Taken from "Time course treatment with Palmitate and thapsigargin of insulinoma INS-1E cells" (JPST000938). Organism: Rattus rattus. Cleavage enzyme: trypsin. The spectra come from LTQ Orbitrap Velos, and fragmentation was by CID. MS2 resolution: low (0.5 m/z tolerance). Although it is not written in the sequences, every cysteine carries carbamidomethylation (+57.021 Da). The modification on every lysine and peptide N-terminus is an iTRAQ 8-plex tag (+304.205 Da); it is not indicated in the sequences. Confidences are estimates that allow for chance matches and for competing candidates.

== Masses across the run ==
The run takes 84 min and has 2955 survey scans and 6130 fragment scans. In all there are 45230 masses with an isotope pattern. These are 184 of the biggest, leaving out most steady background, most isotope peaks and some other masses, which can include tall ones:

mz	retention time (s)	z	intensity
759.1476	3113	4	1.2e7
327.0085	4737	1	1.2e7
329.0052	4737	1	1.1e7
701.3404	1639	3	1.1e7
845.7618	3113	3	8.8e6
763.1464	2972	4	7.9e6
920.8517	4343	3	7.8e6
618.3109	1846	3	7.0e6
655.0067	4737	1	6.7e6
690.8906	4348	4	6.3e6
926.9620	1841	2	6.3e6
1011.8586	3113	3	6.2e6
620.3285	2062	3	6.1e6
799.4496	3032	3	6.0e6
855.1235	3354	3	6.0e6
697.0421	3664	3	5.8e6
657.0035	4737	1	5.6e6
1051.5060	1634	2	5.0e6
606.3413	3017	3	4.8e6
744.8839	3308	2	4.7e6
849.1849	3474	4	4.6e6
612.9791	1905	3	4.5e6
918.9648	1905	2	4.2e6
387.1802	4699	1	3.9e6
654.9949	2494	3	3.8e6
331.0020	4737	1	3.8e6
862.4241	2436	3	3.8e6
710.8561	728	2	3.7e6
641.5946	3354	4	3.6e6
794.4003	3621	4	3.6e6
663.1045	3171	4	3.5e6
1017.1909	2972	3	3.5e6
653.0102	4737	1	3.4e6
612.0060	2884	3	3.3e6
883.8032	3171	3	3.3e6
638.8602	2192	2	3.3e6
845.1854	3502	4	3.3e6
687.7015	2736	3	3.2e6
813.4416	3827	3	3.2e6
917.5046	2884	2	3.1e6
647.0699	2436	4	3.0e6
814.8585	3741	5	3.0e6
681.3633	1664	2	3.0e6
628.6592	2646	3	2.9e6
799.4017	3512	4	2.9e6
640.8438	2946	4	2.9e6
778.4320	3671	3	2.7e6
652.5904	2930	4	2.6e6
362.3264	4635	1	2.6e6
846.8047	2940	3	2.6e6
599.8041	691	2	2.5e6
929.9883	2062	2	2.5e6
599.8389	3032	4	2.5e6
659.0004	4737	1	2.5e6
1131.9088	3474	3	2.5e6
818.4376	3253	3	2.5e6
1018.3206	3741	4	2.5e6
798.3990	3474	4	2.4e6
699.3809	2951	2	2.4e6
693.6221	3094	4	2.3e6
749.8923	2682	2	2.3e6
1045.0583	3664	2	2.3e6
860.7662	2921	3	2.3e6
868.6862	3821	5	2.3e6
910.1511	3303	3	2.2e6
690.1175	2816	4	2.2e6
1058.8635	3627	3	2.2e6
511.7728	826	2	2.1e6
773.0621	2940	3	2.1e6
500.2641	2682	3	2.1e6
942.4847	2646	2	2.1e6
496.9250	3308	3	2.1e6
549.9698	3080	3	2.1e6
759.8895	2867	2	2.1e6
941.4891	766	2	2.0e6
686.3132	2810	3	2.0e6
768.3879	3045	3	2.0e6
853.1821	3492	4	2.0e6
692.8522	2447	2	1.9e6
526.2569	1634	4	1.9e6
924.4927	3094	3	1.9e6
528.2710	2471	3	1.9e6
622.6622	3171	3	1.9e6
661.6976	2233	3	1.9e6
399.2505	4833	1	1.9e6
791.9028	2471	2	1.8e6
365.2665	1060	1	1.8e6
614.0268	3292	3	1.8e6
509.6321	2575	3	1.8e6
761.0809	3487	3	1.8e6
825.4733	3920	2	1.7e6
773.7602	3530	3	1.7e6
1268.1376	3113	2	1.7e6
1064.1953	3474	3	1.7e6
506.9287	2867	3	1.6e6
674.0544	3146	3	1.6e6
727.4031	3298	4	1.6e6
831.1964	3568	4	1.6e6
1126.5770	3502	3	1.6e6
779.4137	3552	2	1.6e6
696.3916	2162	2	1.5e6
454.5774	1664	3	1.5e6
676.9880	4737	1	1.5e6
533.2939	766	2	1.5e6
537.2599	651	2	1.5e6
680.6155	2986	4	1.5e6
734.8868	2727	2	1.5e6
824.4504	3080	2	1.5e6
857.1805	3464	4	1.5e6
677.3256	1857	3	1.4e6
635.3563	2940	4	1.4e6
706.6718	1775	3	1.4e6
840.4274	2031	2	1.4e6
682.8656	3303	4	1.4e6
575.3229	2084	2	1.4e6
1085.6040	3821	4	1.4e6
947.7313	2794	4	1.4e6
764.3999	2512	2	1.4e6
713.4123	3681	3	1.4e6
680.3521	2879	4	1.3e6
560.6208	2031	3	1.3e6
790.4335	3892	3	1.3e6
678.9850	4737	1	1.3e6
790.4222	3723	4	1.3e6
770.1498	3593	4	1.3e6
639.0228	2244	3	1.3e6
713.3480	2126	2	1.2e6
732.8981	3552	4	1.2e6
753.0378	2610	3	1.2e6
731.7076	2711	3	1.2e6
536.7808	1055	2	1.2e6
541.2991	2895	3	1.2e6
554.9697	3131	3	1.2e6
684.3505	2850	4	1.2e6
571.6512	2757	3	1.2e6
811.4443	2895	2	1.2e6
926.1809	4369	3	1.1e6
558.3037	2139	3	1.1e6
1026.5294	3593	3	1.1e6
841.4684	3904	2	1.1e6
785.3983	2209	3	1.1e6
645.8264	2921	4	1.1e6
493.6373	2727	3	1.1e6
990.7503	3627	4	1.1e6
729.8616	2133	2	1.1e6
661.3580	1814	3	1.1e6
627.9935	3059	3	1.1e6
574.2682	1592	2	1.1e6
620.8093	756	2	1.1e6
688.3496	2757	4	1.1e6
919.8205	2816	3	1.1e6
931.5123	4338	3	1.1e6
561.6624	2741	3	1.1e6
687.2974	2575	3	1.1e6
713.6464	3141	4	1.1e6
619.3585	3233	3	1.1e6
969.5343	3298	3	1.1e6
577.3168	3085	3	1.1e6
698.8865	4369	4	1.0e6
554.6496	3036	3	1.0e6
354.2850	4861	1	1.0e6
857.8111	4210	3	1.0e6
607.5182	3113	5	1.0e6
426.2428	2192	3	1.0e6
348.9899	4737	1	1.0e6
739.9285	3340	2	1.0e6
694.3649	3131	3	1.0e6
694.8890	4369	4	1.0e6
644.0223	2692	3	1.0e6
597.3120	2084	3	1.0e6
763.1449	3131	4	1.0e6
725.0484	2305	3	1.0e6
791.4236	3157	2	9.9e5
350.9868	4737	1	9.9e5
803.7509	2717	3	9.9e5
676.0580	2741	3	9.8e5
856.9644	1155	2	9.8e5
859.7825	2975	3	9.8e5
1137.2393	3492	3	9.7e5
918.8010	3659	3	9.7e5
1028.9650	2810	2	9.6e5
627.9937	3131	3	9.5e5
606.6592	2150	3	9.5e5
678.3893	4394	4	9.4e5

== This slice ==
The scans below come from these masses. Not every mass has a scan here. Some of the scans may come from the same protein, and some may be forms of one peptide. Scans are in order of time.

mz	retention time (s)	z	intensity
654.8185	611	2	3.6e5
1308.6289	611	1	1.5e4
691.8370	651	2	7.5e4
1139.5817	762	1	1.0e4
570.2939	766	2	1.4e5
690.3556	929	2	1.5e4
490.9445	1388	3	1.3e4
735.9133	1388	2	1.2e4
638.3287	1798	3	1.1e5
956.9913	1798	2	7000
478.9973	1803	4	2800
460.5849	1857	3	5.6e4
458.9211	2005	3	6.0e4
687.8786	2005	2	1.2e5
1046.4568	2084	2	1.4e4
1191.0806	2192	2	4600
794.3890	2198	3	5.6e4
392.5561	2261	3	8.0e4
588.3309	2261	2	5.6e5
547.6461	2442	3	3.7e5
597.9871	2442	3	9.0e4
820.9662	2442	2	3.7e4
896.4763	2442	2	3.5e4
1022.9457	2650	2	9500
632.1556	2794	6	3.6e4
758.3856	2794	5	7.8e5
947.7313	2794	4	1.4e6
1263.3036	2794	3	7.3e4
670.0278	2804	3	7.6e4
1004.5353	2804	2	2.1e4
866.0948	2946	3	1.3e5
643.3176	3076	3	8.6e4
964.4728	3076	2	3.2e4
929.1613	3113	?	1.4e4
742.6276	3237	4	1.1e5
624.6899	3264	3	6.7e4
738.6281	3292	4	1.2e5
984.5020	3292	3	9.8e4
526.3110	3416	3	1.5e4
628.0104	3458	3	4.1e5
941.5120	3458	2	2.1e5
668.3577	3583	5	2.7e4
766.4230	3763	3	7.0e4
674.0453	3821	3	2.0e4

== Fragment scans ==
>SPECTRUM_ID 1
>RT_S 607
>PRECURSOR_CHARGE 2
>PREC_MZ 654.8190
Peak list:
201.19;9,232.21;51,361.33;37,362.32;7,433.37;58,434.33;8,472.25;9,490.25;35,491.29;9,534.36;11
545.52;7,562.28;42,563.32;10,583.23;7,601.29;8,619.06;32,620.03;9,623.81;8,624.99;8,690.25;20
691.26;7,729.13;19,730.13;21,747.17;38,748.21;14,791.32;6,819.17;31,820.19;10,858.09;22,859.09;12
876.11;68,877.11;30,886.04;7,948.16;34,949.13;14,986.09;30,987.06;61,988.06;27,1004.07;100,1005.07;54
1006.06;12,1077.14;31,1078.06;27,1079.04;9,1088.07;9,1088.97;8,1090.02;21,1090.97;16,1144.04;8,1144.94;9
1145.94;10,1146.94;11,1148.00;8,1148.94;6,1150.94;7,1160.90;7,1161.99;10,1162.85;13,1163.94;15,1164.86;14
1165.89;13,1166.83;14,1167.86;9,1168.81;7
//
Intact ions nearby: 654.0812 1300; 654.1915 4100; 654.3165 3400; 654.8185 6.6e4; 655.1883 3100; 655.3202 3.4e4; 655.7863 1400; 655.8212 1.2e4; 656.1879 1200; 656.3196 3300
Sequences that fit:
1. QEQEEEGR 99%
From: Cytosolic acyl coenzyme A thioester hydrolase (Acot7, Q64559, Rattus norvegicus)
Explained peaks:
y2: 232.21
y3: 361.33
y4: 490.25
y5: 619.06
y6: 747.17
y7: 876.11
b1: 433.37
b2: 562.28
b3: 690.25
b4: 819.17
b5: 948.16
b6: 1077.14
y6-H2O: 729.13
y6-NH3: 730.13
a2: 534.36
a4: 791.32
y3 iso1: 362.32
b1 iso1: 434.33
y4 iso1: 491.29
b2 iso1: 563.32
y5 iso1: 620.03
b3 iso1: 691.26
y6 iso1: 748.21
b4 iso1: 820.19
y7 iso1: 877.11
b5 iso1: 949.13

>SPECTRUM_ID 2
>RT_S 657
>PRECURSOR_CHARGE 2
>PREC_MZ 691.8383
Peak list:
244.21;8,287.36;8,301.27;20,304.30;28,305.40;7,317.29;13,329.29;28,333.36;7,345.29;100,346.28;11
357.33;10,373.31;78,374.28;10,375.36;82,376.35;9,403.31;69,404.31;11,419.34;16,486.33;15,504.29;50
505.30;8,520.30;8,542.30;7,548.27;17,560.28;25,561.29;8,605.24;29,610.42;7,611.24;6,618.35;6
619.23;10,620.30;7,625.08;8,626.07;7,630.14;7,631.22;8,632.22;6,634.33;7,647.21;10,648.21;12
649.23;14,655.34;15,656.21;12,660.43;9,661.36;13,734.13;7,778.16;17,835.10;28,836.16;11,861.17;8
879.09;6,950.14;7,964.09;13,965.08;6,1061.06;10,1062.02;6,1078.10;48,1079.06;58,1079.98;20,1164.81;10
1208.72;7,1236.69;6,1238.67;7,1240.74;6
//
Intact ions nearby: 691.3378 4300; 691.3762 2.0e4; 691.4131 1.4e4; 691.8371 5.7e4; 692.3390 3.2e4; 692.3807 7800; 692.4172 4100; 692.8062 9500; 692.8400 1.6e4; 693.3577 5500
Sequences that fit:
1. NETETAEER 99%
From: Rat GCP360 (Golgb1, Q63714, Rattus norvegicus)
Explained peaks:
y2: 304.30
y4: 504.29
y5: 605.24
y6: 734.13
y7: 835.10
b1: 419.34
b2: 548.27
b3: 649.23
b4: 778.16
b8: 1208.72
b3-H2O: 631.22
a2: 520.30
y4 iso1: 505.30
y7 iso1: 836.16

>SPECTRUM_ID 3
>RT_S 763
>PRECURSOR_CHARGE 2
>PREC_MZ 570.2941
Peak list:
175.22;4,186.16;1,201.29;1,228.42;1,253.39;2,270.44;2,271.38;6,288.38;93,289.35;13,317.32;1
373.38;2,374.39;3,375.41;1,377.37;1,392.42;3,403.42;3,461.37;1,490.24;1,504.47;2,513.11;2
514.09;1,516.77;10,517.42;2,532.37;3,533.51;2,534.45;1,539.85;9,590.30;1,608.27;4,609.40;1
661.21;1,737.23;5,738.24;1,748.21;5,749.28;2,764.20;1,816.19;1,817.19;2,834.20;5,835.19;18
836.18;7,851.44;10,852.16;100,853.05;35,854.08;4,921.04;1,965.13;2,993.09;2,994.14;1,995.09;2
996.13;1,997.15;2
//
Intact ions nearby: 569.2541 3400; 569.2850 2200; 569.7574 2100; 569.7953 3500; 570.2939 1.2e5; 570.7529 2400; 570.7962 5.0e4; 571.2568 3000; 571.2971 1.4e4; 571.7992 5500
Sequences that fit:
1. SSEEDLR 99%
From: MAP kinase-activating death domain protein (Madd, O08873, Rattus norvegicus)
Explained peaks:
y1: 175.22
y2: 288.38
y3: 403.42
y4: 532.37
y6: 748.21
b1: 392.42
b3: 608.27
b4: 737.23
b5: 852.16
y2-NH3: 271.38
b3 iso1: 609.40
b4 iso1: 738.24
y6 iso1: 749.28
b5 iso1: 853.05

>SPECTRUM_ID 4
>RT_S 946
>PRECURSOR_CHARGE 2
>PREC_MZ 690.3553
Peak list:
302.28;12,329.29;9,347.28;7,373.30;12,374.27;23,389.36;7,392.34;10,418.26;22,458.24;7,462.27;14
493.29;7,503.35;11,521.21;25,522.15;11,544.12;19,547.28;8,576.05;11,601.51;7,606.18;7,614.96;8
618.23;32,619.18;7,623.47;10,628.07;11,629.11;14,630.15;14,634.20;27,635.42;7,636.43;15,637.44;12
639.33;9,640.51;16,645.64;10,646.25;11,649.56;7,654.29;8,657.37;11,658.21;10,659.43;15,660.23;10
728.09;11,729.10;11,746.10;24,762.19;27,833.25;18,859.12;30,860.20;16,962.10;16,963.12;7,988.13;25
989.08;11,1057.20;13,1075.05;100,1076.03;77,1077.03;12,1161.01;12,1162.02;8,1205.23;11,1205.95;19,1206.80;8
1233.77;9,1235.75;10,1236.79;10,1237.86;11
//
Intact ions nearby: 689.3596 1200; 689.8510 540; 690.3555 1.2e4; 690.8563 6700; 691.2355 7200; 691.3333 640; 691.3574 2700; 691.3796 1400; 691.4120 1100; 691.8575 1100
Sequences that fit:
1. SEIQAEQDR 99%
From: MICOS complex subunit Mic60 (Immt, Q3KR86, Rattus norvegicus)
Explained peaks:
y4: 547.28
y5: 618.23
y6: 746.10
y7: 859.12
y8: 988.13
b2: 521.21
b3: 634.20
b4: 762.19
b5: 833.25
b8: 1205.23
y6-H2O: 728.09
a2: 493.29
a3: 606.18
b2 iso1: 522.15
y5 iso1: 619.18
y7 iso1: 860.20
y8 iso1: 989.08

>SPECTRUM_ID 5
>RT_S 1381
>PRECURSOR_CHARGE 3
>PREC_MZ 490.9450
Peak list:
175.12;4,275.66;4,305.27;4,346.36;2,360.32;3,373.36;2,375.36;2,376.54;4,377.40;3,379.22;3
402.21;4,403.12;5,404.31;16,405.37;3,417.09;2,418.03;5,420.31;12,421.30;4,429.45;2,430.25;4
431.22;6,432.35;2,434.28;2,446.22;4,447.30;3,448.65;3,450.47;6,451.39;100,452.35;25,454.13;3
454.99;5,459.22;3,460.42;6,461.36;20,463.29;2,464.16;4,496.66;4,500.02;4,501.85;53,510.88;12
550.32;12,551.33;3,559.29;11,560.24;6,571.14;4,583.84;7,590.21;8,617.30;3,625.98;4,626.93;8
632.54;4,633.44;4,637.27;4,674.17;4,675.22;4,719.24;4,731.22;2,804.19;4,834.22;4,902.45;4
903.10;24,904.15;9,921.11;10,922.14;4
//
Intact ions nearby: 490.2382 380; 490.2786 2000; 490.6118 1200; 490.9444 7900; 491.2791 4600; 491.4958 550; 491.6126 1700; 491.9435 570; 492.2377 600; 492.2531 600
Sequences that fit:
1. VADEDSVK 99%
From: Terminal nucleotidyltransferase 4B (Tent4b, A0ABK0LJG4, Rattus norvegicus)
Explained peaks:
y1: 451.39
y2: 550.32
y3: 637.27
b1: 404.31
b3: 590.21
b4: 719.24
b5: 834.22
b6: 921.11
b6++: 461.36
b7++: 510.88
b7-H2O++: 501.85
b1 iso1: 405.37
y1 iso1: 452.35
y2 iso1: 551.33
b6 iso1: 922.14

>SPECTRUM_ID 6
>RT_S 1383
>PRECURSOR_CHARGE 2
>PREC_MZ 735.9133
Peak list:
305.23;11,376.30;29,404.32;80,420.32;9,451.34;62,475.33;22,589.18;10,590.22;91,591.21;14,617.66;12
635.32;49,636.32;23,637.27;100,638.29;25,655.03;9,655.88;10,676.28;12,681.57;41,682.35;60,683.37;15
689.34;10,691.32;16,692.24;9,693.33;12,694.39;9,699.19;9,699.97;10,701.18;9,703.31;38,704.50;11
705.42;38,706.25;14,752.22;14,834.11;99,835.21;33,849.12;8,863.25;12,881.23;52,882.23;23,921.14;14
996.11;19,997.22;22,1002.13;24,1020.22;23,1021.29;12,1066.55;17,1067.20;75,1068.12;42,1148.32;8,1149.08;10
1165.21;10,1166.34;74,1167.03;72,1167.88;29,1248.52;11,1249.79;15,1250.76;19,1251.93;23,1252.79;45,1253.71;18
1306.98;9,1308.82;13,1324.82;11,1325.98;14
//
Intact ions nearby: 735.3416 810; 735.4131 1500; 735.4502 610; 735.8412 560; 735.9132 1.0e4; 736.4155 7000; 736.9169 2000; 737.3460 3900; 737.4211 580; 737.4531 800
Same neutral mass as scan 5, at another charge and at about the same time. The peaks in common include that scan's b1, b3, b5, b6, y1 and y3.
Sequences that fit:
1. VADEDSVK 99%
From: Terminal nucleotidyltransferase 4B (Tent4b, A0ABK0LJG4, Rattus norvegicus)
Explained peaks:
y1: 451.34
y3: 637.27
y4: 752.22
y5: 881.23
y6: 996.11
y7: 1067.20
b1: 404.32
b2: 475.33
b3: 590.22
b5: 834.11
b6: 921.14
b7: 1020.22
y5-H2O: 863.25
a1 or y4++: 376.30
b3 iso1: 591.21
y3 iso1: 638.29
b5 iso1: 835.21
y5 iso1: 882.23
b7 iso1: 1021.29
y7 iso1: 1068.12

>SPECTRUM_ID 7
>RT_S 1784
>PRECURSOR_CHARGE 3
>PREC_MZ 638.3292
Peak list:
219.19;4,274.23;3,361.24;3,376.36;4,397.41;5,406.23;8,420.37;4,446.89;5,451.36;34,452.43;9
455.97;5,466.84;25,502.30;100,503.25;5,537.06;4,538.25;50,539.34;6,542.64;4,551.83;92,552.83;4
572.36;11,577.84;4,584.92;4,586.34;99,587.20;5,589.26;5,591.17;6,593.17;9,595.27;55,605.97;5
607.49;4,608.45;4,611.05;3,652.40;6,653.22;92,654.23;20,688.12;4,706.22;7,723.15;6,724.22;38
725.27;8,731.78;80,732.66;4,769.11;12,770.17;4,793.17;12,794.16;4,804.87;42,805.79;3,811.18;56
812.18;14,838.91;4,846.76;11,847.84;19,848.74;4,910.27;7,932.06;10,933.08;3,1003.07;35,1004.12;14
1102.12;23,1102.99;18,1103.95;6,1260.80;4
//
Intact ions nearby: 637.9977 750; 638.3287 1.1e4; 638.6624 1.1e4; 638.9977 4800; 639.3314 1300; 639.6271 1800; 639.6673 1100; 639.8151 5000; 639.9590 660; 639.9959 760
Sequences that fit:
1. DTTM[+15.9949]YAVSADSK 99%
From: Mitochondrial-processing peptidase subunit alpha (Pmpca, P20069, Rattus norvegicus)
Explained peaks:
y1: 451.36
y2: 538.25
y3: 653.22
y4: 724.22
y5: 811.18
y5++: 406.23
y6: 910.27
y8++: 572.36
b4: 769.11
b5: 932.06
b5++: 466.84
b6: 1003.07
b6++: 502.30
b7: 1102.12
b7++: 551.83
b8++: 595.27
b11++: 731.78
y4-H2O: 706.22
y5-H2O: 793.17
b7-H2O++: 542.64
b8-H2O++: 586.34
y1 iso1: 452.43
y2 iso1: 539.34
y3 iso1: 654.23
y4 iso1: 725.27
b4 iso1: 770.17
y5-H2O iso1: 794.16
y5 iso1: 812.18
b5 iso1: 933.08
b6 iso1: 1004.12
b7 iso1: 1102.99

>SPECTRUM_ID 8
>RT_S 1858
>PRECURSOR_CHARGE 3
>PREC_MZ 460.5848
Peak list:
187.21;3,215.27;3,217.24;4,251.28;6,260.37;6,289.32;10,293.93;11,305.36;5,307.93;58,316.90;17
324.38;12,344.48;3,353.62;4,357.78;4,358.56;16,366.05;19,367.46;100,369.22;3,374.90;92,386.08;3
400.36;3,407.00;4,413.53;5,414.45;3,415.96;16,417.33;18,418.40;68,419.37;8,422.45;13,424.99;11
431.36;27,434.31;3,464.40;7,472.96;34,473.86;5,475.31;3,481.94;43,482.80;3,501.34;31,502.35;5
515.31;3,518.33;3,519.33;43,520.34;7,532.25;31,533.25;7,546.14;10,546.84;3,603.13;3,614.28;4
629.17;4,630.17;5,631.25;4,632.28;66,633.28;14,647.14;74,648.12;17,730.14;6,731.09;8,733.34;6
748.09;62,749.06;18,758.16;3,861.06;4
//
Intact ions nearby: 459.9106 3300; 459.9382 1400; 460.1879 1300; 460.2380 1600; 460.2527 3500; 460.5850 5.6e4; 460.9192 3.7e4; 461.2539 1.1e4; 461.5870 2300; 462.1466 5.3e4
Sequences that fit:
1. LTQEQVSDR 70%
From: ER membrane protein complex subunit 3 (Emc3, A0ABK0LG26, Rattus norvegicus), if the peptide is right
Explained peaks:
y6: 733.34
y6++: 367.46
y7++: 431.36
y8++: 481.94
b1: 418.40
b2: 519.33
b3: 647.14
b3++: 324.38
b7++: 546.14
y5-H2O++: 293.93
y7-H2O++: 422.45
b2-H2O: 501.34
b1 iso1: 419.37
b2 iso1: 520.34
b3 iso1: 648.12

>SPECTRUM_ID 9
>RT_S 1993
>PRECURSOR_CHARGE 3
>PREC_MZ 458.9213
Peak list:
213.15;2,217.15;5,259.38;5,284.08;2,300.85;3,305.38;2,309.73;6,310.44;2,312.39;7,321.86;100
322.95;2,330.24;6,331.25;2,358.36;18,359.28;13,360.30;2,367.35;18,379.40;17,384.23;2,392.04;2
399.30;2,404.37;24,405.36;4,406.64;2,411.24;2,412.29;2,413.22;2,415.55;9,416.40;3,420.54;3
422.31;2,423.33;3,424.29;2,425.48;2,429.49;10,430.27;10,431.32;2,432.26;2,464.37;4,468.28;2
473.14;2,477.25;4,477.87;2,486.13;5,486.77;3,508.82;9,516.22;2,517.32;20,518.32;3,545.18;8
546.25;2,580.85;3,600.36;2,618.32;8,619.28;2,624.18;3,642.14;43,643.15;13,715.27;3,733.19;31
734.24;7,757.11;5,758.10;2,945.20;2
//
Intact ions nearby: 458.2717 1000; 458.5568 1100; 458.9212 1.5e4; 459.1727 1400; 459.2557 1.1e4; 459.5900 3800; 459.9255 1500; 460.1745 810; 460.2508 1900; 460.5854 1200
Sequences that fit:
1. VLTDPDAPSR 99%
From: Phosphatidylethanolamine-binding protein 1 (Pebp1, P31044, Rattus norvegicus)
Explained peaks:
y4: 430.27
y5: 545.18
y6: 642.14
y6++: 321.86
y7: 757.11
y7++: 379.40
y8++: 429.49
y9++: 486.13
b1: 404.37
b2: 517.32
b3: 618.32
b4: 733.19
b4++: 367.35
b5++: 415.55
b7++: 508.82
b4-H2O: 715.27
b6-H2O++: 464.37
b1 iso1: 405.36
y4 iso1: 431.32
b2 iso1: 518.32
y5 iso1: 546.25
b3 iso1: 619.28
y6 iso1: 643.15
b4 iso1: 734.24
y7 iso1: 758.10

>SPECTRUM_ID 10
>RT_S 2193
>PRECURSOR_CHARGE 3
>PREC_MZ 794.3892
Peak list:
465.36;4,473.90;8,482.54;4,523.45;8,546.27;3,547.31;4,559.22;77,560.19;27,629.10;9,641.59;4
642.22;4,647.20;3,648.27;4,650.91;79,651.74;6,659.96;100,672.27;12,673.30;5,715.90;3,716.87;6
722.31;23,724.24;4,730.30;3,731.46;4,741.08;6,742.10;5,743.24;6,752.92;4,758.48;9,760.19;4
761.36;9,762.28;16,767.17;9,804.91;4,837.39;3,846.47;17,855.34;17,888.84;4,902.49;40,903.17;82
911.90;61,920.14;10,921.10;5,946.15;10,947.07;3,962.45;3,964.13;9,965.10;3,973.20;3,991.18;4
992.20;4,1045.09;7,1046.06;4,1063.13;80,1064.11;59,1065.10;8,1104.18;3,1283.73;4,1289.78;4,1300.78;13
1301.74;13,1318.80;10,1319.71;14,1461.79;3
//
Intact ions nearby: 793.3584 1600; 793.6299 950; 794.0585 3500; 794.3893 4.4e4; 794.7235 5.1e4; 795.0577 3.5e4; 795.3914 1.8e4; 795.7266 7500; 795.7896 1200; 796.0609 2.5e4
Sequences that fit:
1. TNQNDSVPETAM[+15.9949]TLPSEAR 99%
From: Leucine rich repeat containing 40 (Lrrc40, A0A8I6GL58, Rattus norvegicus)
Explained peaks:
y5: 559.22
y6: 672.27
y8: 920.14
y12++: 659.96
y14++: 752.92
b3: 648.27
b4: 762.28
b6: 964.13
b7: 1063.13
b11: 1461.79
b11++: 731.46
b12++: 804.91
b13++: 855.34
b14++: 911.90
y12-H2O++: 650.91
b11-H2O++: 722.31
b13-H2O++: 846.47
b14-H2O++ or y8-NH3: 903.17
y5 iso1: 560.19
y6 iso1: 673.30
y8 iso1: 921.10
b6 iso1: 965.10
b7 iso1: 1064.11

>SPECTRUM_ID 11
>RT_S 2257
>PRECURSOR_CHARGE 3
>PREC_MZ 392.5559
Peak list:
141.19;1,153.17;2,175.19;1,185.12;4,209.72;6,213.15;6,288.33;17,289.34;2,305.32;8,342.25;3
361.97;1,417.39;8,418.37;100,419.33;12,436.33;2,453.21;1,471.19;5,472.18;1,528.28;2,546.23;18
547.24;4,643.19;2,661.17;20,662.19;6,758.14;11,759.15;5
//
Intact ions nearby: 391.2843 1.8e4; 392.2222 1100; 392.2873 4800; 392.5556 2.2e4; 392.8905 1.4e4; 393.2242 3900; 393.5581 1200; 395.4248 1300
Sequences that fit:
1. IPDEELR 99%
From: Endophilin-A2 (Sh3gl1, O35964, Rattus norvegicus) (or a close relative)
Explained peaks:
y2: 288.33
y3: 417.39
y4: 546.23
y5: 661.17
y6: 758.14
b1: 418.37
b1 iso1: 419.33
y4 iso1: 547.24
y5 iso1: 662.19
y6 iso1: 759.15

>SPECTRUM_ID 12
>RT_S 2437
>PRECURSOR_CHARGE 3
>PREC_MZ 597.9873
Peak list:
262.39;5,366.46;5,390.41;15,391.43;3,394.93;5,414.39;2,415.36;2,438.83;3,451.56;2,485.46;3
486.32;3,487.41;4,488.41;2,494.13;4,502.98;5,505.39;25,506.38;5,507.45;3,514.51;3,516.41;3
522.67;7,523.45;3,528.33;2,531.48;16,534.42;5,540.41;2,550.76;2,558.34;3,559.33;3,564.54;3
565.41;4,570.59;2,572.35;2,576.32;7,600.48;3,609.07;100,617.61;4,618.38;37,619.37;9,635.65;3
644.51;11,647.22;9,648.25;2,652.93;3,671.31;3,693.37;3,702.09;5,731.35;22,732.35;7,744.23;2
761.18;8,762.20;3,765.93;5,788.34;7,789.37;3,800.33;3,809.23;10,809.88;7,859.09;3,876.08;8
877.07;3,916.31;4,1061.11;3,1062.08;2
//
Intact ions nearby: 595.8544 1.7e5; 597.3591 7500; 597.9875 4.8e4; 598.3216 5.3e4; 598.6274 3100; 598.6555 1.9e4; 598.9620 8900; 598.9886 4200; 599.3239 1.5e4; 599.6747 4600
Sequences that fit:
1. SLILGQDNAADQSR 99%
From: ER membrane protein complex subunit 3 (Emc3, A0ABK0LG26, Rattus norvegicus)
Explained peaks:
y3: 390.41
y5: 576.32
y6: 647.22
y7: 761.18
y8++: 438.83
y10++: 531.48
b3: 618.38
b4: 731.35
b5: 788.34
b9++: 609.07
b13++: 809.23
b2 or y4: 505.39
y12++ or b10++: 644.51
y3 iso1: 391.43
b3 iso1: 619.37
y6 iso1: 648.25
b4 iso1: 732.35
y7 iso1: 762.20
b5 iso1: 789.37

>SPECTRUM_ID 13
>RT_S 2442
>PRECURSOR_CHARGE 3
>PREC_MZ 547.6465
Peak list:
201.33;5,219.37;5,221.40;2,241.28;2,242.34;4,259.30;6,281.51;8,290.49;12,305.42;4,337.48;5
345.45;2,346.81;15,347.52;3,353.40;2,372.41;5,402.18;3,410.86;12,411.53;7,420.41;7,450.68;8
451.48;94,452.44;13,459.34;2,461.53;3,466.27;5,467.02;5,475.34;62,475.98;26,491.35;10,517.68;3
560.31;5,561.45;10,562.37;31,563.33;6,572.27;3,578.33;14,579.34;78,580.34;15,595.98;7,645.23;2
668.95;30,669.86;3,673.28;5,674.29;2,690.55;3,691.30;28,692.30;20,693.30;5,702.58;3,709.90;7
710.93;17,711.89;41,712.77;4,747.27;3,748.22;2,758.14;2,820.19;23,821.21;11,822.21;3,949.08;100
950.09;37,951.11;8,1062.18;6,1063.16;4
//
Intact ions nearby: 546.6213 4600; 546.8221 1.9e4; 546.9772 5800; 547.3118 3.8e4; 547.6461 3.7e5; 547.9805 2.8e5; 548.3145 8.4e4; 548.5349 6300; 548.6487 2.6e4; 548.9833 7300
Sequences that fit:
1. DASLEELQK 99%
From: Stathmin-3 (Stmn3, Q9JHU6, Rattus norvegicus)
Explained peaks:
y1: 451.48
y2: 579.34
y2++: 290.49
y5++: 475.98
b2: 491.35
b3: 578.33
b4: 691.30
b5: 820.19
b5++: 410.86
b6++: 475.34
b4-H2O: 673.28
y1 iso1: 452.44
y2 iso1: 580.34
b5 iso1: 821.21

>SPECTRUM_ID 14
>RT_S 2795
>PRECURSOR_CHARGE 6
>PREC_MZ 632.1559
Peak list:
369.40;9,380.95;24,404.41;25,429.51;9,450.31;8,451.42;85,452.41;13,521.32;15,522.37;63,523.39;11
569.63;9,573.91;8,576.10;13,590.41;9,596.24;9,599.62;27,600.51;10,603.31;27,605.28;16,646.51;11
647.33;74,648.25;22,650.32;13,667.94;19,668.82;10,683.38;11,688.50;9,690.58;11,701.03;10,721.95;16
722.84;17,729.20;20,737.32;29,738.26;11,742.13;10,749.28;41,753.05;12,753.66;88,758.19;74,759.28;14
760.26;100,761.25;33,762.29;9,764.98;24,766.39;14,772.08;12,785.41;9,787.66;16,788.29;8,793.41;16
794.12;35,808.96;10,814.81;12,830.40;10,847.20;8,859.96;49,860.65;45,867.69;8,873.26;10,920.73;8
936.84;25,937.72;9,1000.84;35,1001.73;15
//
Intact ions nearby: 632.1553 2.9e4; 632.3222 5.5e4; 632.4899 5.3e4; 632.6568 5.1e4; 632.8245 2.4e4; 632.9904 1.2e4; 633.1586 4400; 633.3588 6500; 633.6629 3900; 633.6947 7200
Sequences that fit:
1. VADGLPLAASM[+15.9949]QEDEQSGRDLQQYQSQAK 99%
From: Vesicle-trafficking protein SEC22b (Sec22b, Q4KM74, Rattus norvegicus)
Explained peaks:
y1: 451.42
y2: 522.37
y3: 650.32
y4: 737.32
b1: 404.41
b3: 590.41
b4: 647.33
b5: 760.26
b14++: 859.96
y1 iso1: 452.41
y2 iso1: 523.39
b4 iso1: 648.25
y4 iso1: 738.26
b5 iso1: 761.25

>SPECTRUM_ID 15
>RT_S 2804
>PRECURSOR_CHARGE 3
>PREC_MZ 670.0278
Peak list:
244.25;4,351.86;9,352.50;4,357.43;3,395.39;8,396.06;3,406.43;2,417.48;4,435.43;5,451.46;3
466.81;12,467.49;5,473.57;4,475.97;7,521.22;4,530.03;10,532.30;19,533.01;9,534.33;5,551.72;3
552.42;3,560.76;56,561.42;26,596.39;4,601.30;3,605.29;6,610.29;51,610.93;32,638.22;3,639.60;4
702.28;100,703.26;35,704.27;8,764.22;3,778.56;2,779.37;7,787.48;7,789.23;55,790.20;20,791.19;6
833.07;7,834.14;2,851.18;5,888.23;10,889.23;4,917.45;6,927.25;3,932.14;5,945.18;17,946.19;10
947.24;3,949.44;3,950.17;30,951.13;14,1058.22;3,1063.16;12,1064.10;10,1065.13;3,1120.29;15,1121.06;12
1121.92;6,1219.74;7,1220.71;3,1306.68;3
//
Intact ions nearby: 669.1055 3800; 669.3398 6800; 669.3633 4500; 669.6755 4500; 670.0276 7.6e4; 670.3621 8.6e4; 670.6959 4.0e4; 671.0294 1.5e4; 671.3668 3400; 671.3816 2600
Sequences that fit:
1. TDQDSVIGVSPAVM[+15.9949]IR 99%
From: MAP kinase-activating death domain protein (Madd, O08873, Rattus norvegicus)
Explained peaks:
y5: 605.29
y6++: 351.86
y7: 789.23
y8: 888.23
y9: 945.18
y10: 1058.22
y10++: 530.03
b4: 764.22
b5: 851.18
b6: 950.17
b7: 1063.16
b7++: 532.30
b8: 1120.29
b8++: 560.76
b9++: 610.29
b15++: 917.45
b5-H2O: 833.07
b6-H2O: 932.14
y6 or b11++: 702.28
y7 iso1: 790.20
y8 iso1: 889.23
y9 iso1: 946.19
b6 iso1: 951.13
b7 iso1: 1064.10

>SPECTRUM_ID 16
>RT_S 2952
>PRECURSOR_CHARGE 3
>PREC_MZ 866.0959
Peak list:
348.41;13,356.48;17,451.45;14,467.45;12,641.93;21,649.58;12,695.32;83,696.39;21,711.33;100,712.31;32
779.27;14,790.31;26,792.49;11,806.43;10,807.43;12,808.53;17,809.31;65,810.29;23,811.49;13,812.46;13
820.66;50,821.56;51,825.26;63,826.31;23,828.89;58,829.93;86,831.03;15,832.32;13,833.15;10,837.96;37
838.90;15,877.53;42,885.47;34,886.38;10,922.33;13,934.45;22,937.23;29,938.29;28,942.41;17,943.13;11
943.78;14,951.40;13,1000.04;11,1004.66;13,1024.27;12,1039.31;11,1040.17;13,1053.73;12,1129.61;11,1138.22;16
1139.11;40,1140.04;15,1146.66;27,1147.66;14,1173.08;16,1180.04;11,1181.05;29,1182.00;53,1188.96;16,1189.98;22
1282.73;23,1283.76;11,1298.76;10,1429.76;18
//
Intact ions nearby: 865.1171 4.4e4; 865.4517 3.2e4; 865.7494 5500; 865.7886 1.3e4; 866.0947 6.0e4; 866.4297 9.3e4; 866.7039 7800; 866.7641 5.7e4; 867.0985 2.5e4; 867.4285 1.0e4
Sequences that fit:
1. DGGQQFSEEFQTLNP[+15.9949]M[+15.9949]K 60%
From: Maleylacetoacetate isomerase (Gstz1, P57113, Rattus norvegicus), if the peptide is right
Explained peaks:
y1: 451.45
y3: 711.33
y4: 825.26
y6: 1039.31
b5: 790.31
b6: 937.23
b7: 1024.27
b9++: 641.93
b11++: 779.27
b12++: 829.93
b14++: 943.78
b15++: 1000.04
b13-H2O++: 877.53
b14-H2O++: 934.45
y3 iso1: 712.31
y4 iso1: 826.31

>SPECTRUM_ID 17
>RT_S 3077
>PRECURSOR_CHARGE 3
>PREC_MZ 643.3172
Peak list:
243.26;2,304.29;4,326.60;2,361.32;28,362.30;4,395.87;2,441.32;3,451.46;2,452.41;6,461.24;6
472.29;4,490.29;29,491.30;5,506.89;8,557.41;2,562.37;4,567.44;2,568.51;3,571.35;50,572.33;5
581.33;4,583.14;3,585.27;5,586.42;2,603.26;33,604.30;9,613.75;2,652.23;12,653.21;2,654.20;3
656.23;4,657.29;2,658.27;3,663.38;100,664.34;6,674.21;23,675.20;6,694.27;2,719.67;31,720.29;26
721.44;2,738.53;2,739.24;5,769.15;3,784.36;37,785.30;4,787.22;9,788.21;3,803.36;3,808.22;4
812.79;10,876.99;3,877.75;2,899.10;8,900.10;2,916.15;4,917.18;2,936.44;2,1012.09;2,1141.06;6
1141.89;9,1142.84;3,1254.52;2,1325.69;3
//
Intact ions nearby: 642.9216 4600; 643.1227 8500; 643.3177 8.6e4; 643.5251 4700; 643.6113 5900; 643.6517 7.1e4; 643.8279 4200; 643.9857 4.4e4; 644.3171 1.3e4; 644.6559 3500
Sequences that fit:
1. M[+15.9949]EASCLELALEGER 99%
From: G-protein-signaling modulator 1 (Gpsm1, Q9R080, Rattus norvegicus)
Explained peaks:
y3: 361.32
y4: 490.29
y5: 603.26
y7: 787.22
b2: 581.33
b3: 652.23
b4: 739.24
b5: 899.10
b7++: 571.35
b8: 1254.52
b9: 1325.69
b9++: 663.38
b10++: 719.67
b11++: 784.36
b12++: 812.79
y5-H2O: 585.27
y6-H2O: 656.23
b6++ or y9-NH3++: 506.89
y6 or y12++: 674.21
y3 iso1: 362.30
y4 iso1: 491.30
y5-H2O iso1: 586.42
y5 iso1: 604.30
b3 iso1: 653.21
y7 iso1: 788.21
b5 iso1: 900.10

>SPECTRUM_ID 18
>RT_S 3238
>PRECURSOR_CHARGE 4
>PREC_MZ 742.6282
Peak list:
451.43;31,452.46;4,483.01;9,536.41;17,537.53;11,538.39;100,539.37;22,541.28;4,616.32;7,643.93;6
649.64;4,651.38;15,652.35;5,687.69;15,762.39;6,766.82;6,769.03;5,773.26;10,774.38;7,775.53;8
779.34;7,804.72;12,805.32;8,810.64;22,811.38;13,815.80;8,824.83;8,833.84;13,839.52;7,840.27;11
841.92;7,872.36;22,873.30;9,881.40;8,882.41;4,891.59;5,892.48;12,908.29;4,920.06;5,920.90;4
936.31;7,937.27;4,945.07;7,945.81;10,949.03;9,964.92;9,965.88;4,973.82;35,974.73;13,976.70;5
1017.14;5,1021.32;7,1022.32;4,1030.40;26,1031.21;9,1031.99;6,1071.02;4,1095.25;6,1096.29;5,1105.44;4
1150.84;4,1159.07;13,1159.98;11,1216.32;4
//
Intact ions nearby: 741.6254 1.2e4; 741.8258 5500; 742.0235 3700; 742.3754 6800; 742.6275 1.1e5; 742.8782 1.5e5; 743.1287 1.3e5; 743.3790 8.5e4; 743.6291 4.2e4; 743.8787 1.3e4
Sequences that fit:
1. CIESNM[+31.9898]LTDM[+15.9949]TLQGIEQISK 70%
From: DNA-directed RNA polymerase subunit (Polr2a, D4A5A6, Rattus norvegicus), if the peptide is right
Explained peaks:
y1: 451.43
y2: 538.39
y3: 651.38
y13++: 892.48
y14++: 949.03
b6++: 536.41
b12++: 881.40
b13++: 945.81
b14++: 973.82
b17++: 1159.07
b11-H2O++: 815.80
b12-H2O++: 872.36
b14-H2O++: 964.92
b15++ or y15++: 1030.40
y1 iso1: 452.46
y2 iso1: 539.37
y3 iso1: 652.35

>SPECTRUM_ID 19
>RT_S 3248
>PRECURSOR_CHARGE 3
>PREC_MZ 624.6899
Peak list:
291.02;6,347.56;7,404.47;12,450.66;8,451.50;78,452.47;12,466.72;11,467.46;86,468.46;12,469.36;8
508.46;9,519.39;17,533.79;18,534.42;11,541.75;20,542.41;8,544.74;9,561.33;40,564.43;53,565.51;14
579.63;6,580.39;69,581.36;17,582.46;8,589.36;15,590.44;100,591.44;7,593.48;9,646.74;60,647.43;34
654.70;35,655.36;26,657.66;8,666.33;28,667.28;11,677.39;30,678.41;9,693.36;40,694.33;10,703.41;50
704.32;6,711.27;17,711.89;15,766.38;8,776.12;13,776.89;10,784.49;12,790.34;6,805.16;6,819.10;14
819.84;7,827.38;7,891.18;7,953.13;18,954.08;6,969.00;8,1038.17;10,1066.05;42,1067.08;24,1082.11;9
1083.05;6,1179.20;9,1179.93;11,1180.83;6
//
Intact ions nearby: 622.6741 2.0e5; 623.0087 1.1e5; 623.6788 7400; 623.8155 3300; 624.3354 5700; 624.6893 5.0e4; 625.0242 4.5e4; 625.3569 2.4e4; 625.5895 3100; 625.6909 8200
Sequences that fit:
1. M[+15.9949]EGESIDLIIK 98%
From: Coiled-coil domain containing 73 (Ccdc73, F1M0U1, Rattus norvegicus)
Explained peaks:
y1: 451.50
y2: 564.43
y3: 677.39
y9++: 646.74
b7++: 541.75
b9++: 654.70
b8-H2O++: 589.36
y10++ or b10++: 711.27
y1 iso1: 452.47
y2 iso1: 565.51
y3 iso1: 678.41

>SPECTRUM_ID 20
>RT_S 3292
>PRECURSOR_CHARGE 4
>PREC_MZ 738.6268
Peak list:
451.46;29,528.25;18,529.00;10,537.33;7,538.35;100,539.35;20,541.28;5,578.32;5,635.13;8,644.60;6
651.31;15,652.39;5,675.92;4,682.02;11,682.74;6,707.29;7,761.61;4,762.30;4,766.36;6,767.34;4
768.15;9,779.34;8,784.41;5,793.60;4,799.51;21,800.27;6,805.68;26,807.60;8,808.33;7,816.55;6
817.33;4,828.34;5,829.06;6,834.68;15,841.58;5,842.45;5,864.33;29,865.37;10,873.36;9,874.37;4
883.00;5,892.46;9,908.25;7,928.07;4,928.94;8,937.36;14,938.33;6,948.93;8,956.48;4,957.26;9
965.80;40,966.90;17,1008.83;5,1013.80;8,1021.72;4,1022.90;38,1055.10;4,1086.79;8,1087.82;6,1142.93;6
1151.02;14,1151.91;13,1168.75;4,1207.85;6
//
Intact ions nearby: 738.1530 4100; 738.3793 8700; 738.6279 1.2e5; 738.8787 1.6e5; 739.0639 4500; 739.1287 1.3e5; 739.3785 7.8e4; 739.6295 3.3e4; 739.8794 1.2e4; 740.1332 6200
Sequences that fit:
1. CIESNM[+15.9949]LTDM[+15.9949]TLQGIEQISK 99%
From: DNA-directed RNA polymerase subunit (Polr2a, D4A5A6, Rattus norvegicus)
Explained peaks:
y1: 451.46
y2: 538.35
y3: 651.31
y4: 779.34
y6: 1021.72
y11++: 784.41
y13++: 892.46
b2: 578.32
b3: 707.29
b6++: 528.25
b7: 1168.75
b12++: 873.36
b13++: 937.36
b14++: 965.80
b17++: 1151.02
b12-H2O++: 864.33
y15++ or b15++: 1022.90
y2 iso1: 539.35
y3 iso1: 652.39

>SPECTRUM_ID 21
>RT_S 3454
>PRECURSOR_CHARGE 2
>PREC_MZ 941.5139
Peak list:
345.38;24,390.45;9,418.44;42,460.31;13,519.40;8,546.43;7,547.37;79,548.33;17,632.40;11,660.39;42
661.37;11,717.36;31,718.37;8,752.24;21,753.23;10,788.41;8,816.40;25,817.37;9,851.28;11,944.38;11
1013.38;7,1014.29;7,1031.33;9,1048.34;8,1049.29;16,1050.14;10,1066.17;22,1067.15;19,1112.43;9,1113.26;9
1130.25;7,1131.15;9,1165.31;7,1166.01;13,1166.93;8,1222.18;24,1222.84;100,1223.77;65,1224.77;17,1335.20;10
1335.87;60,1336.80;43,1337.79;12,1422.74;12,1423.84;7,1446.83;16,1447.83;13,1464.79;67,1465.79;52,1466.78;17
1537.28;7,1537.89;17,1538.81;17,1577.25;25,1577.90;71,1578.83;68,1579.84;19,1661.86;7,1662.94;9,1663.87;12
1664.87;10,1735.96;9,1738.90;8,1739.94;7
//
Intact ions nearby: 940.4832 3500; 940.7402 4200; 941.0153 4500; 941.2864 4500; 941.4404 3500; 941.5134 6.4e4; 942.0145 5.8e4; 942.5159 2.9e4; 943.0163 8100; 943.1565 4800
Sequences that fit:
1. LEIGVQSVYEDVAR 99%
From: Elongator complex protein 3 (Elp3, D4ACM1, Rattus norvegicus)
Explained peaks:
y3: 345.38
y4: 460.31
y6: 752.24
y7: 851.28
y11: 1222.84
y12: 1335.87
y13: 1464.79
b1: 418.44
b2: 547.37
b3: 660.39
b4: 717.36
b5: 816.40
b6: 944.38
b10: 1422.74
b11: 1537.89
y13-H2O: 1446.83
b7-H2O: 1013.38
a1: 390.45
a2: 519.40
a3: 632.40
a5: 788.41
b2 iso1: 548.33
b3 iso1: 661.37
b4 iso1: 718.37
y6 iso1: 753.23
b5 iso1: 817.37
y11 iso1: 1223.77
y12 iso1: 1336.80
b10 iso1: 1423.84
y13-H2O iso1: 1447.83
y13 iso1: 1465.79
b11 iso1: 1538.81

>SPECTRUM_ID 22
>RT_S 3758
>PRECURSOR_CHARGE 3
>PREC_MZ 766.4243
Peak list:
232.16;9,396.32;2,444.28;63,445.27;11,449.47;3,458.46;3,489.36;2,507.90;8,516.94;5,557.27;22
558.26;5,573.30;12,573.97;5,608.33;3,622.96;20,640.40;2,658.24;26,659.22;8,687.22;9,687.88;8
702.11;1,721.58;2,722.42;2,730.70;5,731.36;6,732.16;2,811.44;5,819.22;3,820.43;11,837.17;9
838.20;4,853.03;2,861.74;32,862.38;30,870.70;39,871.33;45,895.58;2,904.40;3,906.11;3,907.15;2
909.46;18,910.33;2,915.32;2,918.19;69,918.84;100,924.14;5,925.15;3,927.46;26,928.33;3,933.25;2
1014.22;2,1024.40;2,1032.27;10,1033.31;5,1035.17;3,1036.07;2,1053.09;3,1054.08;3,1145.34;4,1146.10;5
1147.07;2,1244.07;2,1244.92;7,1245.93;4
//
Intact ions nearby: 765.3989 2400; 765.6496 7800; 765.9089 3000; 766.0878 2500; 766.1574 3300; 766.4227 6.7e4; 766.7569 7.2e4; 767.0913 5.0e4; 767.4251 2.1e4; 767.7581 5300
Sequences that fit: none found

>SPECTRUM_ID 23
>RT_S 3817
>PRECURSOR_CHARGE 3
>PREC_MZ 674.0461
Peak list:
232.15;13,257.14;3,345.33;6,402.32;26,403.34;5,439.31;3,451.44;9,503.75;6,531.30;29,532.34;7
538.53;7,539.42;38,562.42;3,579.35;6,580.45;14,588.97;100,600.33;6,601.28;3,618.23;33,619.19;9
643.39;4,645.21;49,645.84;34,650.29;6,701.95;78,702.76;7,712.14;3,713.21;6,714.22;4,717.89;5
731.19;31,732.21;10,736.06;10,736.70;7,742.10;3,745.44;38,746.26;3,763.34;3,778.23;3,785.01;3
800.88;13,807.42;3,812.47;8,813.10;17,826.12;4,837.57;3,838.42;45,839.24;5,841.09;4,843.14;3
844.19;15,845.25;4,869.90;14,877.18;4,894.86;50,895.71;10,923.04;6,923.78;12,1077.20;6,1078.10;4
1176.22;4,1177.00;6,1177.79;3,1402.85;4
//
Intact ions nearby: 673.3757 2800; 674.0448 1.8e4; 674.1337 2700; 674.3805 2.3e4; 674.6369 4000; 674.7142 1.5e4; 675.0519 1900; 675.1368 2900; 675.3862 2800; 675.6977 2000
Sequences that fit:
1. SADSLVEAVLISEGLGR 99%
From: Voltage-dependent L-type calcium channel subunit alpha-1D (Cacna1d, P27732, Rattus norvegicus)
Explained peaks:
y2: 232.15
y3: 345.33
y4: 402.32
y5: 531.30
y6: 618.23
y7: 731.19
y8: 844.19
b5: 778.23
b8++: 539.42
b9++: 588.97
b10++: 645.21
b11: 1402.85
b11++: 701.95
b12++: 745.44
b14++: 838.42
b15++: 894.86
b16++: 923.78
y6-H2O: 600.33
b13-H2O++: 800.88
y4 iso1: 403.34
y5 iso1: 532.34
y6 iso1: 619.19
y7 iso1: 732.21
y8 iso1: 845.25

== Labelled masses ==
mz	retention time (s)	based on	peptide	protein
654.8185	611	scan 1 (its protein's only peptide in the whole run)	QEQEEEGR	Acot7 (rests on one peptide)
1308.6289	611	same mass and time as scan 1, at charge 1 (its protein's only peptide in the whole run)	QEQEEEGR	Acot7 (rests on one peptide)
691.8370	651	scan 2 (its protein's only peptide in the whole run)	NETETAEER	Golgb1 (rests on one peptide)
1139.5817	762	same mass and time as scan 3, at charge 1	SSEEDLR	Madd
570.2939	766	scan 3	SSEEDLR	Madd
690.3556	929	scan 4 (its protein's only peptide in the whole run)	SEIQAEQDR	Immt (rests on one peptide)
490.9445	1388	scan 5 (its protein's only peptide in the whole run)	VADEDSVK	Tent4b (rests on one peptide)
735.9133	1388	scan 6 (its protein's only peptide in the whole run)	VADEDSVK	Tent4b (rests on one peptide)
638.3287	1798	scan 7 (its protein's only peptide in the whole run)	DTTM[+15.9949]YAVSADSK	Pmpca (rests on one peptide)
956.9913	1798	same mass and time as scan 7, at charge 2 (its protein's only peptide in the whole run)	DTTM[+15.9949]YAVSADSK	Pmpca (rests on one peptide)
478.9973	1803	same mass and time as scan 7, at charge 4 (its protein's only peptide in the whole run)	DTTM[+15.9949]YAVSADSK	Pmpca (rests on one peptide)
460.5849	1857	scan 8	LTQEQVSDR (uncertain)	Emc3, if the peptide is right
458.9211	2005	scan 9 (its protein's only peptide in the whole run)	VLTDPDAPSR	Pebp1 (rests on one peptide)
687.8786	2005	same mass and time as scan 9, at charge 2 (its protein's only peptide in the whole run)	VLTDPDAPSR	Pebp1 (rests on one peptide)
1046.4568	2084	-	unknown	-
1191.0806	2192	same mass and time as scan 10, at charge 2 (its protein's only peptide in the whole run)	TNQNDSVPETAM[+15.9949]TLPSEAR	Lrrc40 (rests on one peptide)
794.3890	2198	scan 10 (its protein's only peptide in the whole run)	TNQNDSVPETAM[+15.9949]TLPSEAR	Lrrc40 (rests on one peptide)
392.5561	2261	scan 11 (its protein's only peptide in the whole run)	IPDEELR	Sh3gl1 (or a close relative) (rests on one peptide)
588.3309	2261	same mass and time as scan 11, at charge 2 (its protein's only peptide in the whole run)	IPDEELR	Sh3gl1 (or a close relative) (rests on one peptide)
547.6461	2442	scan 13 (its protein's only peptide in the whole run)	DASLEELQK	Stmn3 (rests on one peptide)
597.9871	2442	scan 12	SLILGQDNAADQSR	Emc3
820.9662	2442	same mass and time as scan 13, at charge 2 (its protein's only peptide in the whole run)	DASLEELQK	Stmn3 (rests on one peptide)
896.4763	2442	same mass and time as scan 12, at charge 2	SLILGQDNAADQSR	Emc3
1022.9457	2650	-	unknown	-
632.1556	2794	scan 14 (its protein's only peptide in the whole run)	VADGLPLAASM[+15.9949]QEDEQSGRDLQQYQSQAK	Sec22b (rests on one peptide)
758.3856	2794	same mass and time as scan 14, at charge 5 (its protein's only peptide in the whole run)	VADGLPLAASM[+15.9949]QEDEQSGRDLQQYQSQAK	Sec22b (rests on one peptide)
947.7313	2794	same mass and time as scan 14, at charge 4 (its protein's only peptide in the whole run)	VADGLPLAASM[+15.9949]QEDEQSGRDLQQYQSQAK	Sec22b (rests on one peptide)
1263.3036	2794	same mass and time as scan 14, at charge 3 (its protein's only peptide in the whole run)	VADGLPLAASM[+15.9949]QEDEQSGRDLQQYQSQAK	Sec22b (rests on one peptide)
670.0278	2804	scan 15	TDQDSVIGVSPAVM[+15.9949]IR	Madd
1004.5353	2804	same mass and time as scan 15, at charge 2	TDQDSVIGVSPAVM[+15.9949]IR	Madd
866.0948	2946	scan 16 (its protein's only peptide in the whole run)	DGGQQFSEEFQTLNP[+15.9949]M[+15.9949]K (uncertain)	Gstz1, if the peptide is right (rests on one peptide)
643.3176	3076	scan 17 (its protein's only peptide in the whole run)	M[+15.9949]EASCLELALEGER	Gpsm1 (rests on one peptide)
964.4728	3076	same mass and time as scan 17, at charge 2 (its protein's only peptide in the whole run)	M[+15.9949]EASCLELALEGER	Gpsm1 (rests on one peptide)
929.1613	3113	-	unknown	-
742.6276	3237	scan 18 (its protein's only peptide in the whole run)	CIESNM[+31.9898]LTDM[+15.9949]TLQGIEQISK (uncertain)	Polr2a, if the peptide is right (rests on one peptide)
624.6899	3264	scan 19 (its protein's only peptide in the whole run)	M[+15.9949]EGESIDLIIK	Ccdc73 (rests on one peptide)
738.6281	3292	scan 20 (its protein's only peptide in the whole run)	CIESNM[+15.9949]LTDM[+15.9949]TLQGIEQISK	Polr2a (rests on one peptide)
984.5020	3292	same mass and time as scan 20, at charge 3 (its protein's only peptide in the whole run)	CIESNM[+15.9949]LTDM[+15.9949]TLQGIEQISK	Polr2a (rests on one peptide)
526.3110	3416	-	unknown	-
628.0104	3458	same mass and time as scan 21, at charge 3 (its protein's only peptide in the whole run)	LEIGVQSVYEDVAR	Elp3 (rests on one peptide)
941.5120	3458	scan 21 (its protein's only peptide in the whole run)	LEIGVQSVYEDVAR	Elp3 (rests on one peptide)
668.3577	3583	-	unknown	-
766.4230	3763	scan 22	unknown	-
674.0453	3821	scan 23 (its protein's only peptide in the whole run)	SADSLVEAVLISEGLGR	Cacna1d (rests on one peptide)

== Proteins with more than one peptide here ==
- Scans 3 and 15: 2 peptides of MAP kinase-activating death domain protein (Madd, O08873, Rattus norvegicus). These scans cover residues 1135-1150 and 1588-1594 of its 1602 residues.